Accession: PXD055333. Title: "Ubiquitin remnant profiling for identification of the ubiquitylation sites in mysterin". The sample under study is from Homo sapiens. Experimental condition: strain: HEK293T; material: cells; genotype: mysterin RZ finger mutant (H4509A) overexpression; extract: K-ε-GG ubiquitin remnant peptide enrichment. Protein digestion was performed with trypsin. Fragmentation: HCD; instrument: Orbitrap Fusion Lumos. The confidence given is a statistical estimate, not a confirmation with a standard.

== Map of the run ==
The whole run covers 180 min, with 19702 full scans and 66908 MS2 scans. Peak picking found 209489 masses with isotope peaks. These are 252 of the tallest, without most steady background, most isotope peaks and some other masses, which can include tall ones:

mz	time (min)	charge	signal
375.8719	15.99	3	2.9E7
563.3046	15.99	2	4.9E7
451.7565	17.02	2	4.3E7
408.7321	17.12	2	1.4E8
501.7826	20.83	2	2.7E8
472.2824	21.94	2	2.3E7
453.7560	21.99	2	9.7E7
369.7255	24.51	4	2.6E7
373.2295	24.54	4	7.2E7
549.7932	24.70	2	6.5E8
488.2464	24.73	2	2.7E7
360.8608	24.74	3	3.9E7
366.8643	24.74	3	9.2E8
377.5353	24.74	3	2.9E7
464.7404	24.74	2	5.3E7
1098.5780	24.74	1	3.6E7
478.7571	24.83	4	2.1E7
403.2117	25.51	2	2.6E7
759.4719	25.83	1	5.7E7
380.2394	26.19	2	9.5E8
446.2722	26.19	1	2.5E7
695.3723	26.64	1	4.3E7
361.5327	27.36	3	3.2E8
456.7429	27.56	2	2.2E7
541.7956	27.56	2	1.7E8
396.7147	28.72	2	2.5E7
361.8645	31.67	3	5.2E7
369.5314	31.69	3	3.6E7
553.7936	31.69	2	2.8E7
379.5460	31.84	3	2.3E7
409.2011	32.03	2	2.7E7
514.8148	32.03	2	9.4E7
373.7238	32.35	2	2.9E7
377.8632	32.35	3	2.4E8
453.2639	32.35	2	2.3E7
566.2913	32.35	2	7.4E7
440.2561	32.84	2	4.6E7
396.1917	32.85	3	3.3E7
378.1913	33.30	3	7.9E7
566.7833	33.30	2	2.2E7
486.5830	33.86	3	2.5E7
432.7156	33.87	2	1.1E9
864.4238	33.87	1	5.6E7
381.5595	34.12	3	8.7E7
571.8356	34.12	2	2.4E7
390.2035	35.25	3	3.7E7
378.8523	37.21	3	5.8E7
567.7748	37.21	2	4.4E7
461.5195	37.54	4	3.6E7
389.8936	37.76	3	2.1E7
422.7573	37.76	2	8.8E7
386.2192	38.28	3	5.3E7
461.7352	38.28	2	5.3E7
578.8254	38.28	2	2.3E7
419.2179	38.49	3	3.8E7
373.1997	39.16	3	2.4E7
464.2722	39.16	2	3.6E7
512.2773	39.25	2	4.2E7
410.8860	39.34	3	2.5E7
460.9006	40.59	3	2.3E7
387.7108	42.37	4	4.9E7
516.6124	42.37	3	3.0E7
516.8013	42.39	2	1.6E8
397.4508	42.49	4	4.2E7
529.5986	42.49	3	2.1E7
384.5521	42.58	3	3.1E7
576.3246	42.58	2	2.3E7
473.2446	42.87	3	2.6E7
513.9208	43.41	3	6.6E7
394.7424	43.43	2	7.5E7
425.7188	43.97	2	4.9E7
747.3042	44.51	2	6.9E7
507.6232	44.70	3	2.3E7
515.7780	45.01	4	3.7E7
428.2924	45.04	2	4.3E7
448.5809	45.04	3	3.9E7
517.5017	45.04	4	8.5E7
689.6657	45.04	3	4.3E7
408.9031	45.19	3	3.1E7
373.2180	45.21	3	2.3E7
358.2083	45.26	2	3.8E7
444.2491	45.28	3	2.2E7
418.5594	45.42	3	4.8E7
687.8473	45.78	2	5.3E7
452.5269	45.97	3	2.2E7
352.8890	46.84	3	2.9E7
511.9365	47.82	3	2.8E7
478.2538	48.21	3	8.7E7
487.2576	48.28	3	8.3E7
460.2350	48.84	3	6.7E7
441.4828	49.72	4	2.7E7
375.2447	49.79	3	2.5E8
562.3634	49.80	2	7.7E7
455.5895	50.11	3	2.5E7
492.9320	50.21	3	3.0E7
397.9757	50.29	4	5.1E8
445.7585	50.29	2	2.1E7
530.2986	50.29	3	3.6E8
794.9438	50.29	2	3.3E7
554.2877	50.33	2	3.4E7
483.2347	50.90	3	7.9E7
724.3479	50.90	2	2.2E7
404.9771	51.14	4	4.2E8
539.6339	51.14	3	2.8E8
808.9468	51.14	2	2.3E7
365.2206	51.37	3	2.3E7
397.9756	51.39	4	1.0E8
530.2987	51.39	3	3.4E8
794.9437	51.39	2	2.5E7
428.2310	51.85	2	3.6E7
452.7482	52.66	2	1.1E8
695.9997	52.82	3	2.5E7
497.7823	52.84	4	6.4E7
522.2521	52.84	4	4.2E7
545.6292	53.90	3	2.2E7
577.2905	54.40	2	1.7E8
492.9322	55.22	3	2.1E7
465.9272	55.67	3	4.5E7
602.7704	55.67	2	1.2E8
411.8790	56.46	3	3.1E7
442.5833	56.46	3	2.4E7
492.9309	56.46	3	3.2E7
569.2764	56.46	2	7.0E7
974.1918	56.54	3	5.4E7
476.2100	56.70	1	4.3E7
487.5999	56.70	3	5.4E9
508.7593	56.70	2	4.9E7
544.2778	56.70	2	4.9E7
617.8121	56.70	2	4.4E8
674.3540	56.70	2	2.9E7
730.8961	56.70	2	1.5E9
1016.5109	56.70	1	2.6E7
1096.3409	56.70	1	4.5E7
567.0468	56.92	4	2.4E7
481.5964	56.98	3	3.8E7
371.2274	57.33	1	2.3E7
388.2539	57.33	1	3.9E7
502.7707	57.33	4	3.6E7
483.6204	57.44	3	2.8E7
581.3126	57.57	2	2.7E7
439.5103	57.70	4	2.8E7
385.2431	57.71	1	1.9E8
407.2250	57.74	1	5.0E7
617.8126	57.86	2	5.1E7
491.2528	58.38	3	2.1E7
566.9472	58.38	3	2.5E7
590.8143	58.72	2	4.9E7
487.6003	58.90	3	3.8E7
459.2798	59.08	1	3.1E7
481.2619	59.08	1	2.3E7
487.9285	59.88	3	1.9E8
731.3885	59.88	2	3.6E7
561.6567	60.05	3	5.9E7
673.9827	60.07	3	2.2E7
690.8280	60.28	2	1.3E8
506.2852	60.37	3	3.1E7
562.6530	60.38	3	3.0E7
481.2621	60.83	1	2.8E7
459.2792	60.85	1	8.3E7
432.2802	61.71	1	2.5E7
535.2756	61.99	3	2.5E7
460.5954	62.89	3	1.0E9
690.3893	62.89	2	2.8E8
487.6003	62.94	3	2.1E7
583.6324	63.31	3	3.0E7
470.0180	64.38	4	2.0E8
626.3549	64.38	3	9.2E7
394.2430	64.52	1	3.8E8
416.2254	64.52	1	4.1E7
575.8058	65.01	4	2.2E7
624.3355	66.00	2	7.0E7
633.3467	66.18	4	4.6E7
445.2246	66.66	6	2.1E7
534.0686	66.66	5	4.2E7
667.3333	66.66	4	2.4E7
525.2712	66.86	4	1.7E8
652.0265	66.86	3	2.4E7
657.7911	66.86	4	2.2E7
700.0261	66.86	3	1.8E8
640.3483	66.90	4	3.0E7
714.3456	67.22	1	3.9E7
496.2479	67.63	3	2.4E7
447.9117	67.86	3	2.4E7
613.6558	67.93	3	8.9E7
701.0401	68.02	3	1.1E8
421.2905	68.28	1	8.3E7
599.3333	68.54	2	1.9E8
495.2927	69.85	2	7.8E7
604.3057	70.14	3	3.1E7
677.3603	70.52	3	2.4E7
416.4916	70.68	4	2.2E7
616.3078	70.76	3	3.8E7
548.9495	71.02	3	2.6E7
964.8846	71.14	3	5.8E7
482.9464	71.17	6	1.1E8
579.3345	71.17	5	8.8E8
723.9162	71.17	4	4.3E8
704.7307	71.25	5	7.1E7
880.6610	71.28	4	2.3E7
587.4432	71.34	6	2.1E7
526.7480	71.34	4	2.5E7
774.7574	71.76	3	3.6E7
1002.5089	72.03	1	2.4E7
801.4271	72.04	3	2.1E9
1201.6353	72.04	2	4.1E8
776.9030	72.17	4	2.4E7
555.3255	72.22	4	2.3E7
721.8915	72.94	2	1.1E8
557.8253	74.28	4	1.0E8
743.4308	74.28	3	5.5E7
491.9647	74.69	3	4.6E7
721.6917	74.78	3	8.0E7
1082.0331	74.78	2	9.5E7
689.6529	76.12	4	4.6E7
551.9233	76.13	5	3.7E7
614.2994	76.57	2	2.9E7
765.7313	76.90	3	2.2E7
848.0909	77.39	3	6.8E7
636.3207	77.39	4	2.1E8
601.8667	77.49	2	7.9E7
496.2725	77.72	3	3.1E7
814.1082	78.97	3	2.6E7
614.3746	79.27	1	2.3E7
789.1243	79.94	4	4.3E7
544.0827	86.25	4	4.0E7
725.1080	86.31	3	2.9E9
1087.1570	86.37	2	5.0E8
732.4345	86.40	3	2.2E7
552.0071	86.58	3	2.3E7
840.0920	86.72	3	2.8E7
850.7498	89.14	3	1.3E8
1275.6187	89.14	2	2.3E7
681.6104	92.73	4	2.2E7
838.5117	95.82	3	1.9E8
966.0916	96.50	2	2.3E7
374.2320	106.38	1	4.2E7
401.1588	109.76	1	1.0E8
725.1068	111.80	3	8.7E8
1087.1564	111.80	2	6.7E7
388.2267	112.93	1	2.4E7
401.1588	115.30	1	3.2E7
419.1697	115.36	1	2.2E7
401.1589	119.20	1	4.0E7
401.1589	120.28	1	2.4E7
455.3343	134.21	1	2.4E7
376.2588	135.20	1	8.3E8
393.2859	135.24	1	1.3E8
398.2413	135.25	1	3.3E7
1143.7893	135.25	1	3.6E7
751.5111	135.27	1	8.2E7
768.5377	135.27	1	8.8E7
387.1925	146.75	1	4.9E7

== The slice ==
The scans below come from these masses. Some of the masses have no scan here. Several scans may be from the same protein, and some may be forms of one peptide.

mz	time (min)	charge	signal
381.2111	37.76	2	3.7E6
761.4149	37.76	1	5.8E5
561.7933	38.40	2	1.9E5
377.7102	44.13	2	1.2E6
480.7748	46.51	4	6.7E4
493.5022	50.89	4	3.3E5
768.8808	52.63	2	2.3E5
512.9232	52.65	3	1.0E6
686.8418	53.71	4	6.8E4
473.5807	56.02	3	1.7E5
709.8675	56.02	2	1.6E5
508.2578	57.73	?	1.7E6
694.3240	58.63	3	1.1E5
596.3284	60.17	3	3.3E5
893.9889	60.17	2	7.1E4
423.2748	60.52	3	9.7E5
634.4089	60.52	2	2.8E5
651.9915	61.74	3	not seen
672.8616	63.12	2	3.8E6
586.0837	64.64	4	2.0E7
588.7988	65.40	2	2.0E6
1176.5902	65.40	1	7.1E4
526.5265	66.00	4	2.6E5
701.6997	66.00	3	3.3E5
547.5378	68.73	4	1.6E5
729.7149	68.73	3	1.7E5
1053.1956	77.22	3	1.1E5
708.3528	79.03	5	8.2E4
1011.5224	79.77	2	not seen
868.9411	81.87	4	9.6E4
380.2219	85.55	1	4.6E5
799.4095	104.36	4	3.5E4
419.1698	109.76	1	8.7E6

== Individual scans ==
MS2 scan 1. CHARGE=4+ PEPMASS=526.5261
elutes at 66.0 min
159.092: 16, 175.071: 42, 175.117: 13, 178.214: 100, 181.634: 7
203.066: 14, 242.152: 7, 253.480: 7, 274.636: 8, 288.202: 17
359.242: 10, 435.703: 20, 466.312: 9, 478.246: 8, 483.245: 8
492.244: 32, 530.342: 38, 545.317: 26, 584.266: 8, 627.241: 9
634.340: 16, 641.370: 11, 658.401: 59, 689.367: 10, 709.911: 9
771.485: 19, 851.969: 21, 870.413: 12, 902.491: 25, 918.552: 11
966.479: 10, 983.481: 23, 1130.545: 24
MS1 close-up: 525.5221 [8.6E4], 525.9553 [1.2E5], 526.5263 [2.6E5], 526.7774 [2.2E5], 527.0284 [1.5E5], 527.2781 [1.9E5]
Peak identities:
* 175.117 = y_1
* 288.202 = y_2
* 530.342 = y_3
* 658.401 = y_4
* 771.485 = y_5
* 918.552 = y_6
* 851.969 = y_12++
* 902.491 = y_13++
* 203.066 = b_2
* 641.370 = y_4-NH3
* 584.266 = b_10-H2O++
* 175.071 = a_2
* 242.152 = int. IQ
Possible identities: {"DSPTQEREELFIQK[GG]LR": "99%"}

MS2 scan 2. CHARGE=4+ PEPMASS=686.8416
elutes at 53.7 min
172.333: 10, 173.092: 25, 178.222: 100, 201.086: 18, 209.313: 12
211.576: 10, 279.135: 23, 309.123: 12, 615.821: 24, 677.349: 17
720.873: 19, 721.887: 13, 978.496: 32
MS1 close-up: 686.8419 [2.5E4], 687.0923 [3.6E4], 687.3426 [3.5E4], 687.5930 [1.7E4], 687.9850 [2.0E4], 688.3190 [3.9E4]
Peak identities:
* 615.821 = y_11++
* 978.496 = y_17++
* 201.086 = b_2
* 173.092 = a_2
Possible identities: {"AEDSIC[Carbamidomethyl]LADSK[GG]PLPHQNVTNHVGK": "60%"}

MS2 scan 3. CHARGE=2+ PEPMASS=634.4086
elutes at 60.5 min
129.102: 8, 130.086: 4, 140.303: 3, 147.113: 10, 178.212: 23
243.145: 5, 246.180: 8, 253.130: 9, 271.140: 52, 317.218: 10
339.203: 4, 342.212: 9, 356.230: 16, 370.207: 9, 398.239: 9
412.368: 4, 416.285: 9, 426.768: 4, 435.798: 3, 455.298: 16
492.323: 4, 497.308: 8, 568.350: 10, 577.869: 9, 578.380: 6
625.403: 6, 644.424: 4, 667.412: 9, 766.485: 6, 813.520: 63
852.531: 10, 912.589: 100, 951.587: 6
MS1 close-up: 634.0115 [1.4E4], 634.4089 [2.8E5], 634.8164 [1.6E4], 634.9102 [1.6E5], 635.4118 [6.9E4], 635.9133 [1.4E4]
Peak identities:
* 147.113 = y_1
* 246.180 = y_2
* 317.218 = y_3
* 416.285 = y_4
* 813.520 = y_8
* 912.589 = y_9
* 577.869 = y_10++
* 356.230 = b_2
* 455.298 = b_3
* 625.403 = b_5
* 852.531 = b_7
* 426.768 = b_7++
* 129.102 = y_1-H2O
* 130.086 = y_1-NH3
* 339.203 = b_2-NH3
* 342.212 = int. K[GG]V
* 398.239 = int. VGLQ
Possible identities: {"LK[GG]VGLQVVAVK": "99%"}

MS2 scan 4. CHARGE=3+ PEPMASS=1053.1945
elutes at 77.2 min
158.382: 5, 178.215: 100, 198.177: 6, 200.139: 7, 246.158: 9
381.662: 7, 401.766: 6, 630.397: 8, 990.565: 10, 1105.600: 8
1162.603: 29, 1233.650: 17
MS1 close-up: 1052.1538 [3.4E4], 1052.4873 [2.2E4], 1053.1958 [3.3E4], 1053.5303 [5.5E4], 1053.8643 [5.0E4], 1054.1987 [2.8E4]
Peak identities:
* 246.158 = y_2
* 630.397 = y_6
* 990.565 = y_10
* 1105.600 = y_11
* 1233.650 = y_13
* 200.139 = a_2
Possible identities: {"NIGAK[GG]LVQDVANNTNEEAGDGTTTATVLAR": "60%"}

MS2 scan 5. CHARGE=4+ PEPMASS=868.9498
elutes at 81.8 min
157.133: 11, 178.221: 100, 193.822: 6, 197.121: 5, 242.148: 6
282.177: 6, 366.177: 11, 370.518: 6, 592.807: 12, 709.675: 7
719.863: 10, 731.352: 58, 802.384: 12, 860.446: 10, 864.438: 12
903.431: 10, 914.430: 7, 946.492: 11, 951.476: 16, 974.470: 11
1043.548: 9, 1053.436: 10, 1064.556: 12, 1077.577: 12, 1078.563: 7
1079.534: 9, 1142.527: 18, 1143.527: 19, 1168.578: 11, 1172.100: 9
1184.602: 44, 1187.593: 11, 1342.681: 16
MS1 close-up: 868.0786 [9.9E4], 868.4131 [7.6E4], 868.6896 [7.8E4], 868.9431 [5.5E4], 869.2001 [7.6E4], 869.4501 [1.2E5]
Peak identities:
* 731.352 = y_6
* 366.177 = y_6++
* 802.384 = y_7
* 903.431 = y_8
* 974.470 = y_9
* 1184.602 = y_11
* 592.807 = y_11++
* 157.133 = a_2
* 864.438 = precursor-H2O++++
Possible identities: {"ALQQYTLEPSEKPFDLK[GG]SVPLATAPMAEQR": "35%", "ALQQYTLEPSEK[GG]PFDLKSVPLATAPMAEQR": "25%"}
These differ only in where the modification sits.

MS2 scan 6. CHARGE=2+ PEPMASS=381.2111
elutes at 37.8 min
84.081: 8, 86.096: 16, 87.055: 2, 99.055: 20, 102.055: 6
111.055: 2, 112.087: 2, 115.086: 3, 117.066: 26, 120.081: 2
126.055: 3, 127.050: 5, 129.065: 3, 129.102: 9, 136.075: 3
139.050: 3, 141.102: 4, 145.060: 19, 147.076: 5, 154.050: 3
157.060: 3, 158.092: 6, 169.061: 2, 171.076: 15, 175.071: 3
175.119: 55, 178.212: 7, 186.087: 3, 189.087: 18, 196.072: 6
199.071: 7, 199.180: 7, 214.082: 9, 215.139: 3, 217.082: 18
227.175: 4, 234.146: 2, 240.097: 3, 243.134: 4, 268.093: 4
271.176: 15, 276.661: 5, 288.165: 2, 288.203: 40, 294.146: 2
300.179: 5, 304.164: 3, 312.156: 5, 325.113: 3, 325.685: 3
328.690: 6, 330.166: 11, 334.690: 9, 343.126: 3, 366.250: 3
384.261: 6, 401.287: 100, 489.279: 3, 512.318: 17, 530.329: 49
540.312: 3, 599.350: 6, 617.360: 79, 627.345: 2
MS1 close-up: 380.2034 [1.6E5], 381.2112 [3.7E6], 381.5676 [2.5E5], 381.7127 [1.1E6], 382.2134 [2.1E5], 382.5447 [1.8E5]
Peak identities:
* 175.119 = y_1
* 288.203 = y_2
* 401.287 = y_3
* 530.329 = y_4
* 617.360 = y_5
* 145.060 = b_2
* 158.092 = y_1-NH3
* 271.176 = y_2-NH3
* 384.261 = y_3-NH3
* 512.318 = y_4-H2O
* 599.350 = y_5-H2O
* 300.179 = y_5-H2O++
* 127.050 = b_2-H2O
* 214.082 = b_3-H2O
* 343.126 = b_4-H2O
* 117.066 = a_2
* 147.076 = int. SS-CO
* 157.060 = int. SS-H2O
* 175.071 = int. SS
* 189.087 = int. SE-CO
* 199.071 = int. SE-H2O
* 199.180 = int. LI-CO
* 215.139 = int. EL-CO
* 217.082 = int. SE
* 227.175 = int. LI
* 243.134 = int. EL
* 312.156 = int. SEL-H2O
* 330.166 = int. SEL
* 86.096 = imm L/I
* 102.055 = imm E
* 112.087 = imm R-NH3
Possible identities: {"GSSELIR": "90%"}

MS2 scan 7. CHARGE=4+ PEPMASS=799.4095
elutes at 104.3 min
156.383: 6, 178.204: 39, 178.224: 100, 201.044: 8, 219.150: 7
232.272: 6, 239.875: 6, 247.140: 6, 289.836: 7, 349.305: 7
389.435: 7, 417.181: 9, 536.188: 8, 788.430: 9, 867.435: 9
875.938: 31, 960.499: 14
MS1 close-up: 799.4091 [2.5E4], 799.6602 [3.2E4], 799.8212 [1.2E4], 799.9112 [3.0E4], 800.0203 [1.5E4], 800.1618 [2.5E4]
Peak identities:
* 788.430 = y_5
* 960.499 = y_7
* 875.938 = y_14++
* 247.140 = b_2
* 867.435 = y_14-NH3++
* 219.150 = a_2
Possible identities: {"VFQPSPLASQFELPGDFFNLTAEEIK[GG]R": "60%"}

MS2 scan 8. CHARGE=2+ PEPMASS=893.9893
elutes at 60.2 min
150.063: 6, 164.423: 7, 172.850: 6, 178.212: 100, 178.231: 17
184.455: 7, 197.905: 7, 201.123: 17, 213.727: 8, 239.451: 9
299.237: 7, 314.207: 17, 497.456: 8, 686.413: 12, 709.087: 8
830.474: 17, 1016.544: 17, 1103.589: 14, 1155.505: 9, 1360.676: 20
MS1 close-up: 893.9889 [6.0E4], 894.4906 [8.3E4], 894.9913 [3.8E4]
Peak identities:
* 686.413 = y_5
* 830.474 = y_7
* 1016.544 = y_8
* 1103.589 = y_9
* 1360.676 = y_11
* 201.123 = b_2
* 314.207 = b_3
Possible identities: {"TVIIEQSWGSPK[GG]VTK": "95%", "TVIIEQSWGSPKVTK[GG]": "5%"}
These differ only in where the modification sits.

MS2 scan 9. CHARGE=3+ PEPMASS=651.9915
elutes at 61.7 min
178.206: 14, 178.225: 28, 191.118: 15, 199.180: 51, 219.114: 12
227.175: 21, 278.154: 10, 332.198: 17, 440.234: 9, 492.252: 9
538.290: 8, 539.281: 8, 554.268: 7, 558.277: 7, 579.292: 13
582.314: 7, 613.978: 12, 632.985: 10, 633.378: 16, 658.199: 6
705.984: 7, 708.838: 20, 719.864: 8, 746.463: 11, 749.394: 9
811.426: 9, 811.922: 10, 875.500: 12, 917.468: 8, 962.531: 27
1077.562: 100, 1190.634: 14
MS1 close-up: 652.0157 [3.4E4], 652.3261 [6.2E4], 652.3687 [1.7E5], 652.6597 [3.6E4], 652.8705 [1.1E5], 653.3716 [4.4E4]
Peak identities:
* 749.394 = y_6
* 492.252 = y_8++
* 579.292 = y_10++
* 708.838 = y_12++
* 538.290 = b_4
* 278.154 = b_3-H2O
Possible identities: {"[Gln->pyro-Glu]-QLAK[GG]C[Carbamidomethyl]VSSPHFQVAER": "85%"}

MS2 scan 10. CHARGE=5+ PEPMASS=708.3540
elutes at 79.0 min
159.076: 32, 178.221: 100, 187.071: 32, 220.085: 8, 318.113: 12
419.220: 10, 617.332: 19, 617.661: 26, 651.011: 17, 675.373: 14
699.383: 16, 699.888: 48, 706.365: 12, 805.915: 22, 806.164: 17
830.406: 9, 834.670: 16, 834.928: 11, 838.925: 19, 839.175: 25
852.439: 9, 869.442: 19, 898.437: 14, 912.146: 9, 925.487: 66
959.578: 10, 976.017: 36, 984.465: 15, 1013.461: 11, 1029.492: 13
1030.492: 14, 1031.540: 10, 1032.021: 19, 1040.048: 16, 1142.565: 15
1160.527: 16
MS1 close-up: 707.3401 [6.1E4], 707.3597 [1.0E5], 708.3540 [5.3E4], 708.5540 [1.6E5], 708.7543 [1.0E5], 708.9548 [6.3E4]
Peak identities:
* 419.220 = y_4
* 706.365 = y_7
* 869.442 = y_8
* 984.465 = y_9
* 925.487 = y_16++
* 617.332 = y_16+++
* 976.017 = y_17++
* 651.011 = y_17+++
* 1040.048 = y_18++
* 187.071 = b_2
* 318.113 = b_3
* 1031.540 = y_18-NH3++
* 159.076 = a_2
* 617.661 = y_16+++ isotope
Possible identities: {"GEMMDLQHGSLFLQTPKIVADK[GG]DYSVTANSK": "55%", "GEMMDLQHGSLFLQTPK[GG]IVADKDYSVTANSK": "35%"}
These differ only in where the modification sits.

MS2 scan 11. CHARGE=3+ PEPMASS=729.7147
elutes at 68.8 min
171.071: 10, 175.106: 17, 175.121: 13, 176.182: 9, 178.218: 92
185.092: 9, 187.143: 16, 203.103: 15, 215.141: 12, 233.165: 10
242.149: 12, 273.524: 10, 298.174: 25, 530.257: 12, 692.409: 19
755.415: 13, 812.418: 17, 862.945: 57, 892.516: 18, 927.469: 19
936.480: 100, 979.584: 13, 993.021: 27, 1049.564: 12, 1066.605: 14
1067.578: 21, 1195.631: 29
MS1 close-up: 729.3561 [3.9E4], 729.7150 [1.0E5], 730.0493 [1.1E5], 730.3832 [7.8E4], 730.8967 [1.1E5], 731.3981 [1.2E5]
Peak identities:
* 175.121 = y_1
* 692.409 = y_5
* 1195.631 = y_10
* 812.418 = y_13++
* 862.945 = y_14++
* 936.480 = y_15++
* 993.021 = y_16++
* 203.103 = b_2
* 1049.564 = y_9-NH3
* 927.469 = y_15-H2O++
* 185.092 = b_2-H2O
* 298.174 = b_3-H2O
* 175.106 = a_2
* 187.143 = int. TI-CO
* 215.141 = int. TI
* 530.257 = int. TDAK[GG]
Possible identities: {"TTIFTDAK[GG]ESSTVFELKR": "99%"}

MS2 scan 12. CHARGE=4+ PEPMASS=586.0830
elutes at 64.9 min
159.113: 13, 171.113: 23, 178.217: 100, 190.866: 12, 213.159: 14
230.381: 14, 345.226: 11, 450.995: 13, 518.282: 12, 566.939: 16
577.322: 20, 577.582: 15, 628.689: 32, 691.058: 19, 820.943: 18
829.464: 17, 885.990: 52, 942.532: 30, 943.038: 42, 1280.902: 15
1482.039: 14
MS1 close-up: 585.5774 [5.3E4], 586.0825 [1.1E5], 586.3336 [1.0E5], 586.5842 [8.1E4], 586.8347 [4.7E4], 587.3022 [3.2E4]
Peak identities:
* 885.990 = y_14++
* 942.532 = y_15++
* 628.689 = y_15+++
* 171.113 = b_2
* 820.943 = b_15++
* 943.038 = y_15++ isotope
Possible identities: {"GLTSVINQKLKDDEVAQLK[GG]K": "35%", "GLTSVINQKLKDDEVAQLKK[GG]": "10%", "GLTSVINQK[GG]LKDDEVAQLKK": "5%"}
These differ only in where the modification sits.

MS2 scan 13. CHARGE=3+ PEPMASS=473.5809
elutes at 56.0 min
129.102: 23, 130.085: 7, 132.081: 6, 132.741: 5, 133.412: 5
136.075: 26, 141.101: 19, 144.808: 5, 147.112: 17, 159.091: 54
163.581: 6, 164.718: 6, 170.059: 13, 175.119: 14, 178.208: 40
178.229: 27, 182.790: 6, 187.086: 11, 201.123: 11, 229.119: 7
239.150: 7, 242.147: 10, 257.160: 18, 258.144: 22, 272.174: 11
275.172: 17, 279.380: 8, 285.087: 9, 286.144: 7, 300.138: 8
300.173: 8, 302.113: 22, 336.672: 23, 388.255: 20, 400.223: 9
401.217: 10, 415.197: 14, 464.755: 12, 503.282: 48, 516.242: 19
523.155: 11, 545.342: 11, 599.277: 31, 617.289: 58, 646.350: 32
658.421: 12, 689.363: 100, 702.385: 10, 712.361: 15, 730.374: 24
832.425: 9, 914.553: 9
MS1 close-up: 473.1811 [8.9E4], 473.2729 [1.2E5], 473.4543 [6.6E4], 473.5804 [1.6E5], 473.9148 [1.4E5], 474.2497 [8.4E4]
Peak identities:
* 147.112 = y_1
* 275.172 = y_2
* 388.255 = y_3
* 503.282 = y_4
* 689.363 = y_5
* 401.217 = b_3
* 516.242 = b_4
* 617.289 = b_5
* 730.374 = b_6
* 129.102 = y_1-H2O
* 130.085 = y_1-NH3
* 257.160 = y_2-H2O
* 258.144 = y_2-NH3
* 336.672 = y_5-NH3++
* 599.277 = b_5-H2O
* 712.361 = b_6-H2O
* 201.123 = int. DI-CO
* 229.119 = int. DI
* 272.174 = int. LW-CO
* 300.173 = int. LW
* 302.113 = int. WD
* 415.197 = int. LWD
* 159.091 = imm W
Possible identities: {"K[GG]SADTLWDIQK": "99%"}

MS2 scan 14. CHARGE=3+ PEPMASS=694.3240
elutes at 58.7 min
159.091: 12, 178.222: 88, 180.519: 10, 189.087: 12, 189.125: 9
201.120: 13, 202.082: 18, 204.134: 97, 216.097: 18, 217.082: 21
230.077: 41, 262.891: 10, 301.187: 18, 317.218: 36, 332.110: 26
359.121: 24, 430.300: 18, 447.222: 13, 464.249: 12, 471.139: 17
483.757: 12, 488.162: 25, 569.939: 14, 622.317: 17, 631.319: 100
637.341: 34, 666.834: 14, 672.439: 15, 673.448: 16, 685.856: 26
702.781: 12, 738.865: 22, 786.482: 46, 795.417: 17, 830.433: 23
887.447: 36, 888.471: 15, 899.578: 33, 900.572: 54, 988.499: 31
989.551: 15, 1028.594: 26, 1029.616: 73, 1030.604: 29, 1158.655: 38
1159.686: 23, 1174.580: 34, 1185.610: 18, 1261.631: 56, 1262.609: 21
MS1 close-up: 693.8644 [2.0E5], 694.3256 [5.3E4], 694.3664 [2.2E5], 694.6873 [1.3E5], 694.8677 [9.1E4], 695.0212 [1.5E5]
Peak identities:
* 830.433 = y_7
* 887.447 = y_8
* 988.499 = y_9
* 1174.580 = y_10
* 637.341 = y_11++
* 217.082 = b_2
* 332.110 = b_3
* 189.087 = a_2
* 159.091 = imm W
Possible identities: {"SEDFQNSVWTGPADKASK[GG]": "50%", "SEDFQNSVWTGPADK[GG]ASK": "40%"}
These differ only in where the modification sits.

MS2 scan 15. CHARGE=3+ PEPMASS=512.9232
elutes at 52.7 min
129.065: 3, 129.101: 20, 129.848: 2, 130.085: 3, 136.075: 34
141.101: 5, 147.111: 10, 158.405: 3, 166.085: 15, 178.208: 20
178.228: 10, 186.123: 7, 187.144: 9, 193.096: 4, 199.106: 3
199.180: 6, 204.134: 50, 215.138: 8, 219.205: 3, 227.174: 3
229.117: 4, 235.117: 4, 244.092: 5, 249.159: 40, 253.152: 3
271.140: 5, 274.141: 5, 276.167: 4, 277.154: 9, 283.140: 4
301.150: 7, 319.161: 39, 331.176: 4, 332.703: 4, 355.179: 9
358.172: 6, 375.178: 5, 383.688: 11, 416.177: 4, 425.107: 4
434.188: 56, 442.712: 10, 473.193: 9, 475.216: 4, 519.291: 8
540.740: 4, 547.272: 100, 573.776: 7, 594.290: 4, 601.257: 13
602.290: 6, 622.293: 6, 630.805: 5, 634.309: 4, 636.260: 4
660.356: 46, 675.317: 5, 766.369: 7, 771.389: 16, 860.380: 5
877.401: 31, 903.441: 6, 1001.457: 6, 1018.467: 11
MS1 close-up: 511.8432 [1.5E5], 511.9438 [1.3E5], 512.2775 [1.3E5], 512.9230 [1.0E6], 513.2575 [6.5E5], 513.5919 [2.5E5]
Peak identities:
* 147.111 = y_1
* 204.134 = y_2
* 319.161 = y_3
* 434.188 = y_4
* 547.272 = y_5
* 274.141 = y_5++
* 660.356 = y_6
* 903.441 = y_8
* 1018.467 = y_9
* 630.805 = y_10++
* 277.154 = b_2
* 519.291 = b_3
* 375.178 = b_5++
* 877.401 = b_6
* 129.101 = y_1-H2O
* 130.085 = y_1-NH3
* 186.123 = y_2-H2O
* 301.150 = y_3-H2O
* 416.177 = y_4-H2O
* 771.389 = y_7-NH3
* 622.293 = y_10-NH3++
* 860.380 = b_6-NH3
* 249.159 = a_2
* 199.180 = int. LL-CO
* 227.174 = int. LL
* 229.117 = int. LD
* 244.092 = int. DQ
* 358.172 = int. K[GG]D
* 601.257 = int. K[GG]DDQ
* 636.260 = int. YK[GG]DD
* 136.075 = imm Y
Possible identities: {"LYK[GG]DDQLLDDGK": "99%"}

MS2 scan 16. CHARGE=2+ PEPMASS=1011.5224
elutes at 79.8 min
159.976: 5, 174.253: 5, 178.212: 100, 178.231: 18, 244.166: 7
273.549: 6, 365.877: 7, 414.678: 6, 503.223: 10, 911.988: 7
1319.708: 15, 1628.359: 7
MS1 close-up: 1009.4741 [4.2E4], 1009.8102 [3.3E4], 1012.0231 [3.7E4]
Peak identities:
* 244.166 = y_2
* 1319.708 = y_12
Possible identities: {"SLPYNQPGTC[Carbamidomethyl]YTLVALPK": "60%"}

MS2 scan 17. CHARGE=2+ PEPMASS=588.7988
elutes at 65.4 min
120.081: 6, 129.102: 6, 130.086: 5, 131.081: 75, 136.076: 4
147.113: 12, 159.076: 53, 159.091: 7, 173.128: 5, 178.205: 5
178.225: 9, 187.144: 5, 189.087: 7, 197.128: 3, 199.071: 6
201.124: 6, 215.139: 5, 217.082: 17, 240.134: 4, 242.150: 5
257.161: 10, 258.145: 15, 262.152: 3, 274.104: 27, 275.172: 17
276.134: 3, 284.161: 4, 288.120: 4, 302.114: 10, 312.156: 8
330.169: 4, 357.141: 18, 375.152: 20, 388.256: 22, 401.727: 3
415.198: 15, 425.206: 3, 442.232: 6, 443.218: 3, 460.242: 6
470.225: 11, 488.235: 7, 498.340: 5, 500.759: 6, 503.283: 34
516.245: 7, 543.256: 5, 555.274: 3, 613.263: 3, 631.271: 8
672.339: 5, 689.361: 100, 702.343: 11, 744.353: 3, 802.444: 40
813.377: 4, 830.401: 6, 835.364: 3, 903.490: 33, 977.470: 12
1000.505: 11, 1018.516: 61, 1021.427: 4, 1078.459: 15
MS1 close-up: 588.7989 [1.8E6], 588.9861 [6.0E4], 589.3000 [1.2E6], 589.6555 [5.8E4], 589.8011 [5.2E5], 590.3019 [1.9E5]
Relative to scan 13, the neutral mass is about 242.14 Da lighter. Recurring here: that scan's y_1, y_2, y_3, y_4 and y_5. Moved by the same mass: that scan's b_3 to 159.076 (b_2 here), b_4 to 274.104 (b_3 here), b_5 to 375.152 (b_4 here), b_6 to 488.235 (b_5 here).
Peak identities:
* 147.113 = y_1
* 275.172 = y_2
* 388.256 = y_3
* 503.283 = y_4
* 689.361 = y_5
* 802.444 = y_6
* 401.727 = y_6++
* 903.490 = y_7
* 1018.516 = y_8
* 159.076 = b_2
* 274.104 = b_3
* 375.152 = b_4
* 488.235 = b_5
* 129.102 = y_1-H2O
* 130.086 = y_1-NH3
* 257.161 = y_2-H2O
* 258.145 = y_2-NH3
* 672.339 = y_5-NH3
* 1000.505 = y_8-H2O
* 500.759 = y_8-H2O++
* 357.141 = b_4-H2O
* 470.225 = b_5-H2O
* 131.081 = a_2
* 460.242 = a_5
* 187.144 = int. TL-CO
* 189.087 = int. DT-CO
* 197.128 = int. TL-H2O
* 199.071 = int. DT-H2O
* 215.139 = int. TL
* 217.082 = int. DT
* 242.150 = int. IQ
* 288.120 = int. ADT
* 302.114 = int. WD
* 415.198 = int. LWD
* 516.245 = int. DTLW
* 543.256 = int. WDIQ
* 159.091 = imm W
Possible identities: {"SADTLWDIQK": "99%"}

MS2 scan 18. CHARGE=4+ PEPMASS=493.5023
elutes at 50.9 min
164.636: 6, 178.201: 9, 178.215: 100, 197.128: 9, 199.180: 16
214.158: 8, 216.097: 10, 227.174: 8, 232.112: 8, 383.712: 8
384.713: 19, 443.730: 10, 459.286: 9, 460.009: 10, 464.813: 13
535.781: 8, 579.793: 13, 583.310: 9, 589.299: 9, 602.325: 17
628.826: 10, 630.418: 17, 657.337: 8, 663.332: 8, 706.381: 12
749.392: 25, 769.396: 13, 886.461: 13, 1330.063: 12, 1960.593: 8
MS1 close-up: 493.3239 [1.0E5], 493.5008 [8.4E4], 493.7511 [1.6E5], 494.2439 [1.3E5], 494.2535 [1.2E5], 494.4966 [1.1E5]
Peak identities:
* 602.325 = y_5
* 749.392 = y_6
* 886.461 = y_7
* 443.730 = y_7++
* 535.781 = y_9++
* 628.826 = y_11++
* 214.158 = a_2
Possible identities: {"QLAK[GG]C[Carbamidomethyl]VSSPHFQVAER": "85%"}

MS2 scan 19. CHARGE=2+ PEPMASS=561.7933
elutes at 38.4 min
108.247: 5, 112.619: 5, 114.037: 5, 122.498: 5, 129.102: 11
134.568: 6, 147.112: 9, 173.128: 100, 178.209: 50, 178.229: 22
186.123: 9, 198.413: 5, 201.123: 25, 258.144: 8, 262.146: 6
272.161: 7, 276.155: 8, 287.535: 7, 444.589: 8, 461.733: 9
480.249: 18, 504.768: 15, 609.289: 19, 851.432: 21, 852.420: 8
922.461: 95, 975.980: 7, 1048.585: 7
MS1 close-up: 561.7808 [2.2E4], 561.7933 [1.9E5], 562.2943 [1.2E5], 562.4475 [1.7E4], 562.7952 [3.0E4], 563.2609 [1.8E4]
Peak identities:
* 147.112 = y_1
* 276.155 = y_2
* 480.249 = y_4
* 609.289 = y_5
* 851.432 = y_6
* 922.461 = y_7
* 461.733 = y_7++
* 201.123 = b_2
* 272.161 = b_3
* 129.102 = y_1-H2O
* 258.144 = y_2-H2O
* 173.128 = a_2
Possible identities: {"SIAK[GG]EGFEK": "99%"}

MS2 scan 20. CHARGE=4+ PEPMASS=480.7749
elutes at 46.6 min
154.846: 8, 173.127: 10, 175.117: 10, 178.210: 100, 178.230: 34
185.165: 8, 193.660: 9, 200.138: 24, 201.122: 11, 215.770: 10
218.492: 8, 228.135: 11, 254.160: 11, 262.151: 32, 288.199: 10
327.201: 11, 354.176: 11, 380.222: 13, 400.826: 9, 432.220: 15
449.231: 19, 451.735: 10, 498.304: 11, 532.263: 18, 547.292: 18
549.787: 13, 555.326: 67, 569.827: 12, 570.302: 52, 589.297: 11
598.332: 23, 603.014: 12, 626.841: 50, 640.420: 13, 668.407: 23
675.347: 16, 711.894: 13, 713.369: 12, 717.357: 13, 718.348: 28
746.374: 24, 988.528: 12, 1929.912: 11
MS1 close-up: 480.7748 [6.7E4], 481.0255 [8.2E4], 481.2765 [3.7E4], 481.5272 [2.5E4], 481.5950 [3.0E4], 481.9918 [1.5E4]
Peak identities:
* 175.117 = y_1
* 432.220 = y_3
* 449.231 = y_7++
* 570.302 = y_8++
* 626.841 = y_9++
* 711.894 = y_11++
* 498.304 = b_4
* 555.326 = b_5
* 668.407 = b_6
Possible identities: {"RIVEGILK[GG]RPPDEQR": "99%"}

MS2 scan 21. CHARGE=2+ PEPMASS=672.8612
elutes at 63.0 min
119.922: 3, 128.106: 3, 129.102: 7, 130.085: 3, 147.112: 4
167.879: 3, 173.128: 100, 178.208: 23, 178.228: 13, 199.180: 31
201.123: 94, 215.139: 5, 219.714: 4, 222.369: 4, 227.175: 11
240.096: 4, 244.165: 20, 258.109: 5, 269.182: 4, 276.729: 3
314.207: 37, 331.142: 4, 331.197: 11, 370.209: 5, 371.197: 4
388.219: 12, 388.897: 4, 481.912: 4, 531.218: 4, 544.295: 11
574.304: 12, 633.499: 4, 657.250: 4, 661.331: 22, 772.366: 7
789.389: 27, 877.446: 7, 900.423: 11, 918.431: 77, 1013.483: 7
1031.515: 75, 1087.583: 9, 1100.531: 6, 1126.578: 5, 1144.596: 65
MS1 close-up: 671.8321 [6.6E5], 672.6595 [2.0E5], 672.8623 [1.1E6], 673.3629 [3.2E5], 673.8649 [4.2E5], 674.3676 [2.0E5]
Compared with scan 8, the neutral mass is about 442.26 Da lighter. Recurring here: scan 8's b_2 and b_3. Moved by the same mass: scan 8's y_7 to 388.219 (y_4 here), y_9 to 661.331 (y_6 here), y_11 to 918.431 (y_8 here).
Peak identities:
* 147.112 = y_1
* 244.165 = y_2
* 331.197 = y_3
* 388.219 = y_4
* 574.304 = y_5
* 661.331 = y_6
* 789.389 = y_7
* 918.431 = y_8
* 1031.515 = y_9
* 1144.596 = y_10
* 201.123 = b_2
* 314.207 = b_3
* 129.102 = y_1-H2O
* 130.085 = y_1-NH3
* 370.209 = y_4-H2O
* 371.197 = y_4-NH3
* 772.366 = y_7-NH3
* 900.423 = y_8-H2O
* 173.128 = a_2
* 199.180 = int. II-CO
* 227.175 = int. II
* 240.096 = int. EQ-H2O
* 258.109 = int. EQ
* 331.142 = int. SWG
* 531.218 = int. EQSW
Possible identities: {"TVIIEQSWGSPK": "99%"}

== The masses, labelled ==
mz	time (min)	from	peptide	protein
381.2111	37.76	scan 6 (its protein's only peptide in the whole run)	GSSELIR	ZSCAN30 (rests on one peptide)
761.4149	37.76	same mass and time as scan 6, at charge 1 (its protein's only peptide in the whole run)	GSSELIR	ZSCAN30 (rests on one peptide)
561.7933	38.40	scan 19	SIAK[GG]EGFEK	HSPD1
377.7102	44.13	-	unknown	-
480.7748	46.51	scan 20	RIVEGILK[GG]RPPDEQR	ELOB
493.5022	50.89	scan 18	QLAK[GG]C[Carbamidomethyl]VSSPHFQVAER	PPP2R5D (or a close relative)
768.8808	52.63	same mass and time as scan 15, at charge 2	LYK[GG]DDQLLDDGK	ELOB
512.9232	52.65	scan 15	LYK[GG]DDQLLDDGK	ELOB
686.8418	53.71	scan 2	AEDSIC[Carbamidomethyl]LADSK[GG]PLPHQNVTNHVGK (uncertain)	WAPL, if the peptide is right
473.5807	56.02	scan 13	K[GG]SADTLWDIQK	LDHB
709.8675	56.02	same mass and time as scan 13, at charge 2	K[GG]SADTLWDIQK	LDHB
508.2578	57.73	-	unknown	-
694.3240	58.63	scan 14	SEDFQNSVWTGPADKASK[GG] (site uncertain)	EFL1
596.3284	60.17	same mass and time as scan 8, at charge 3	TVIIEQSWGSPK[GG]VTK (site uncertain)	HSPD1
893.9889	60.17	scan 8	TVIIEQSWGSPK[GG]VTK (site uncertain)	HSPD1
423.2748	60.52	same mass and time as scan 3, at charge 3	LK[GG]VGLQVVAVK	HSPD1
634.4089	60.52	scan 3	LK[GG]VGLQVVAVK	HSPD1
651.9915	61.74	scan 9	[Gln->pyro-Glu]-QLAK[GG]C[Carbamidomethyl]VSSPHFQVAER	PPP2R5D (or a close relative)
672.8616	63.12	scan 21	TVIIEQSWGSPK	HSPD1
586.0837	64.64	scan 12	GLTSVINQKLKDDEVAQLK[GG]K (only a guess)	LDHB, if the peptide is right
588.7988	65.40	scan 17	SADTLWDIQK	LDHB
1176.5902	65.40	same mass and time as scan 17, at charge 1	SADTLWDIQK	LDHB
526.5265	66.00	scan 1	DSPTQEREELFIQK[GG]LR	PPP2R5D
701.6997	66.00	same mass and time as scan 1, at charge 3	DSPTQEREELFIQK[GG]LR	PPP2R5D
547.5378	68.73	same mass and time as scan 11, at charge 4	TTIFTDAK[GG]ESSTVFELKR	ELOB
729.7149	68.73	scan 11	TTIFTDAK[GG]ESSTVFELKR	ELOB
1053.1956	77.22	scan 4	NIGAK[GG]LVQDVANNTNEEAGDGTTTATVLAR (uncertain)	HSPD1, if the peptide is right
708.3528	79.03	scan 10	GEMMDLQHGSLFLQTPKIVADK[GG]DYSVTANSK (site uncertain)	LDHB
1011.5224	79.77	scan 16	SLPYNQPGTC[Carbamidomethyl]YTLVALPK (uncertain)	COPG1, if the peptide is right
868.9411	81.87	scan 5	ALQQYTLEPSEKPFDLK[GG]SVPLATAPMAEQR (only a guess)	COPG1, if the peptide is right
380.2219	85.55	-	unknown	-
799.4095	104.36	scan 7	VFQPSPLASQFELPGDFFNLTAEEIK[GG]R (uncertain)	UBXN6, if the peptide is right
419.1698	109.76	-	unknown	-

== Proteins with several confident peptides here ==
- Scans 1, 9 and 18: 2 peptides of Serine/threonine-protein phosphatase 2A 56 kDa regulatory subunit delta isoform (PPP2R5D, Q14738). These scans cover residues 108-123 and 406-421 of its 602 residues. 1 of the peptides could also come from a close relative.
- Scans 3, 8, 19 and 21: 4 peptides of 60 kDa heat shock protein, mitochondrial (HSPD1, P10809). These scans cover residues 61-75, 122-130 and 291-301 of its 573 residues. Scan 4 may belong here too.
- Scans 10, 13 and 17: 3 peptides of L-lactate dehydrogenase B chain (LDHB, P07195). These scans cover residues 61-91 and 319-329 of its 334 residues. Scan 12 may belong here too.
- Scans 11, 15 and 20: 3 peptides of Elongin-B (ELOB, Q15370). These scans cover residues 12-55 of its 118 residues.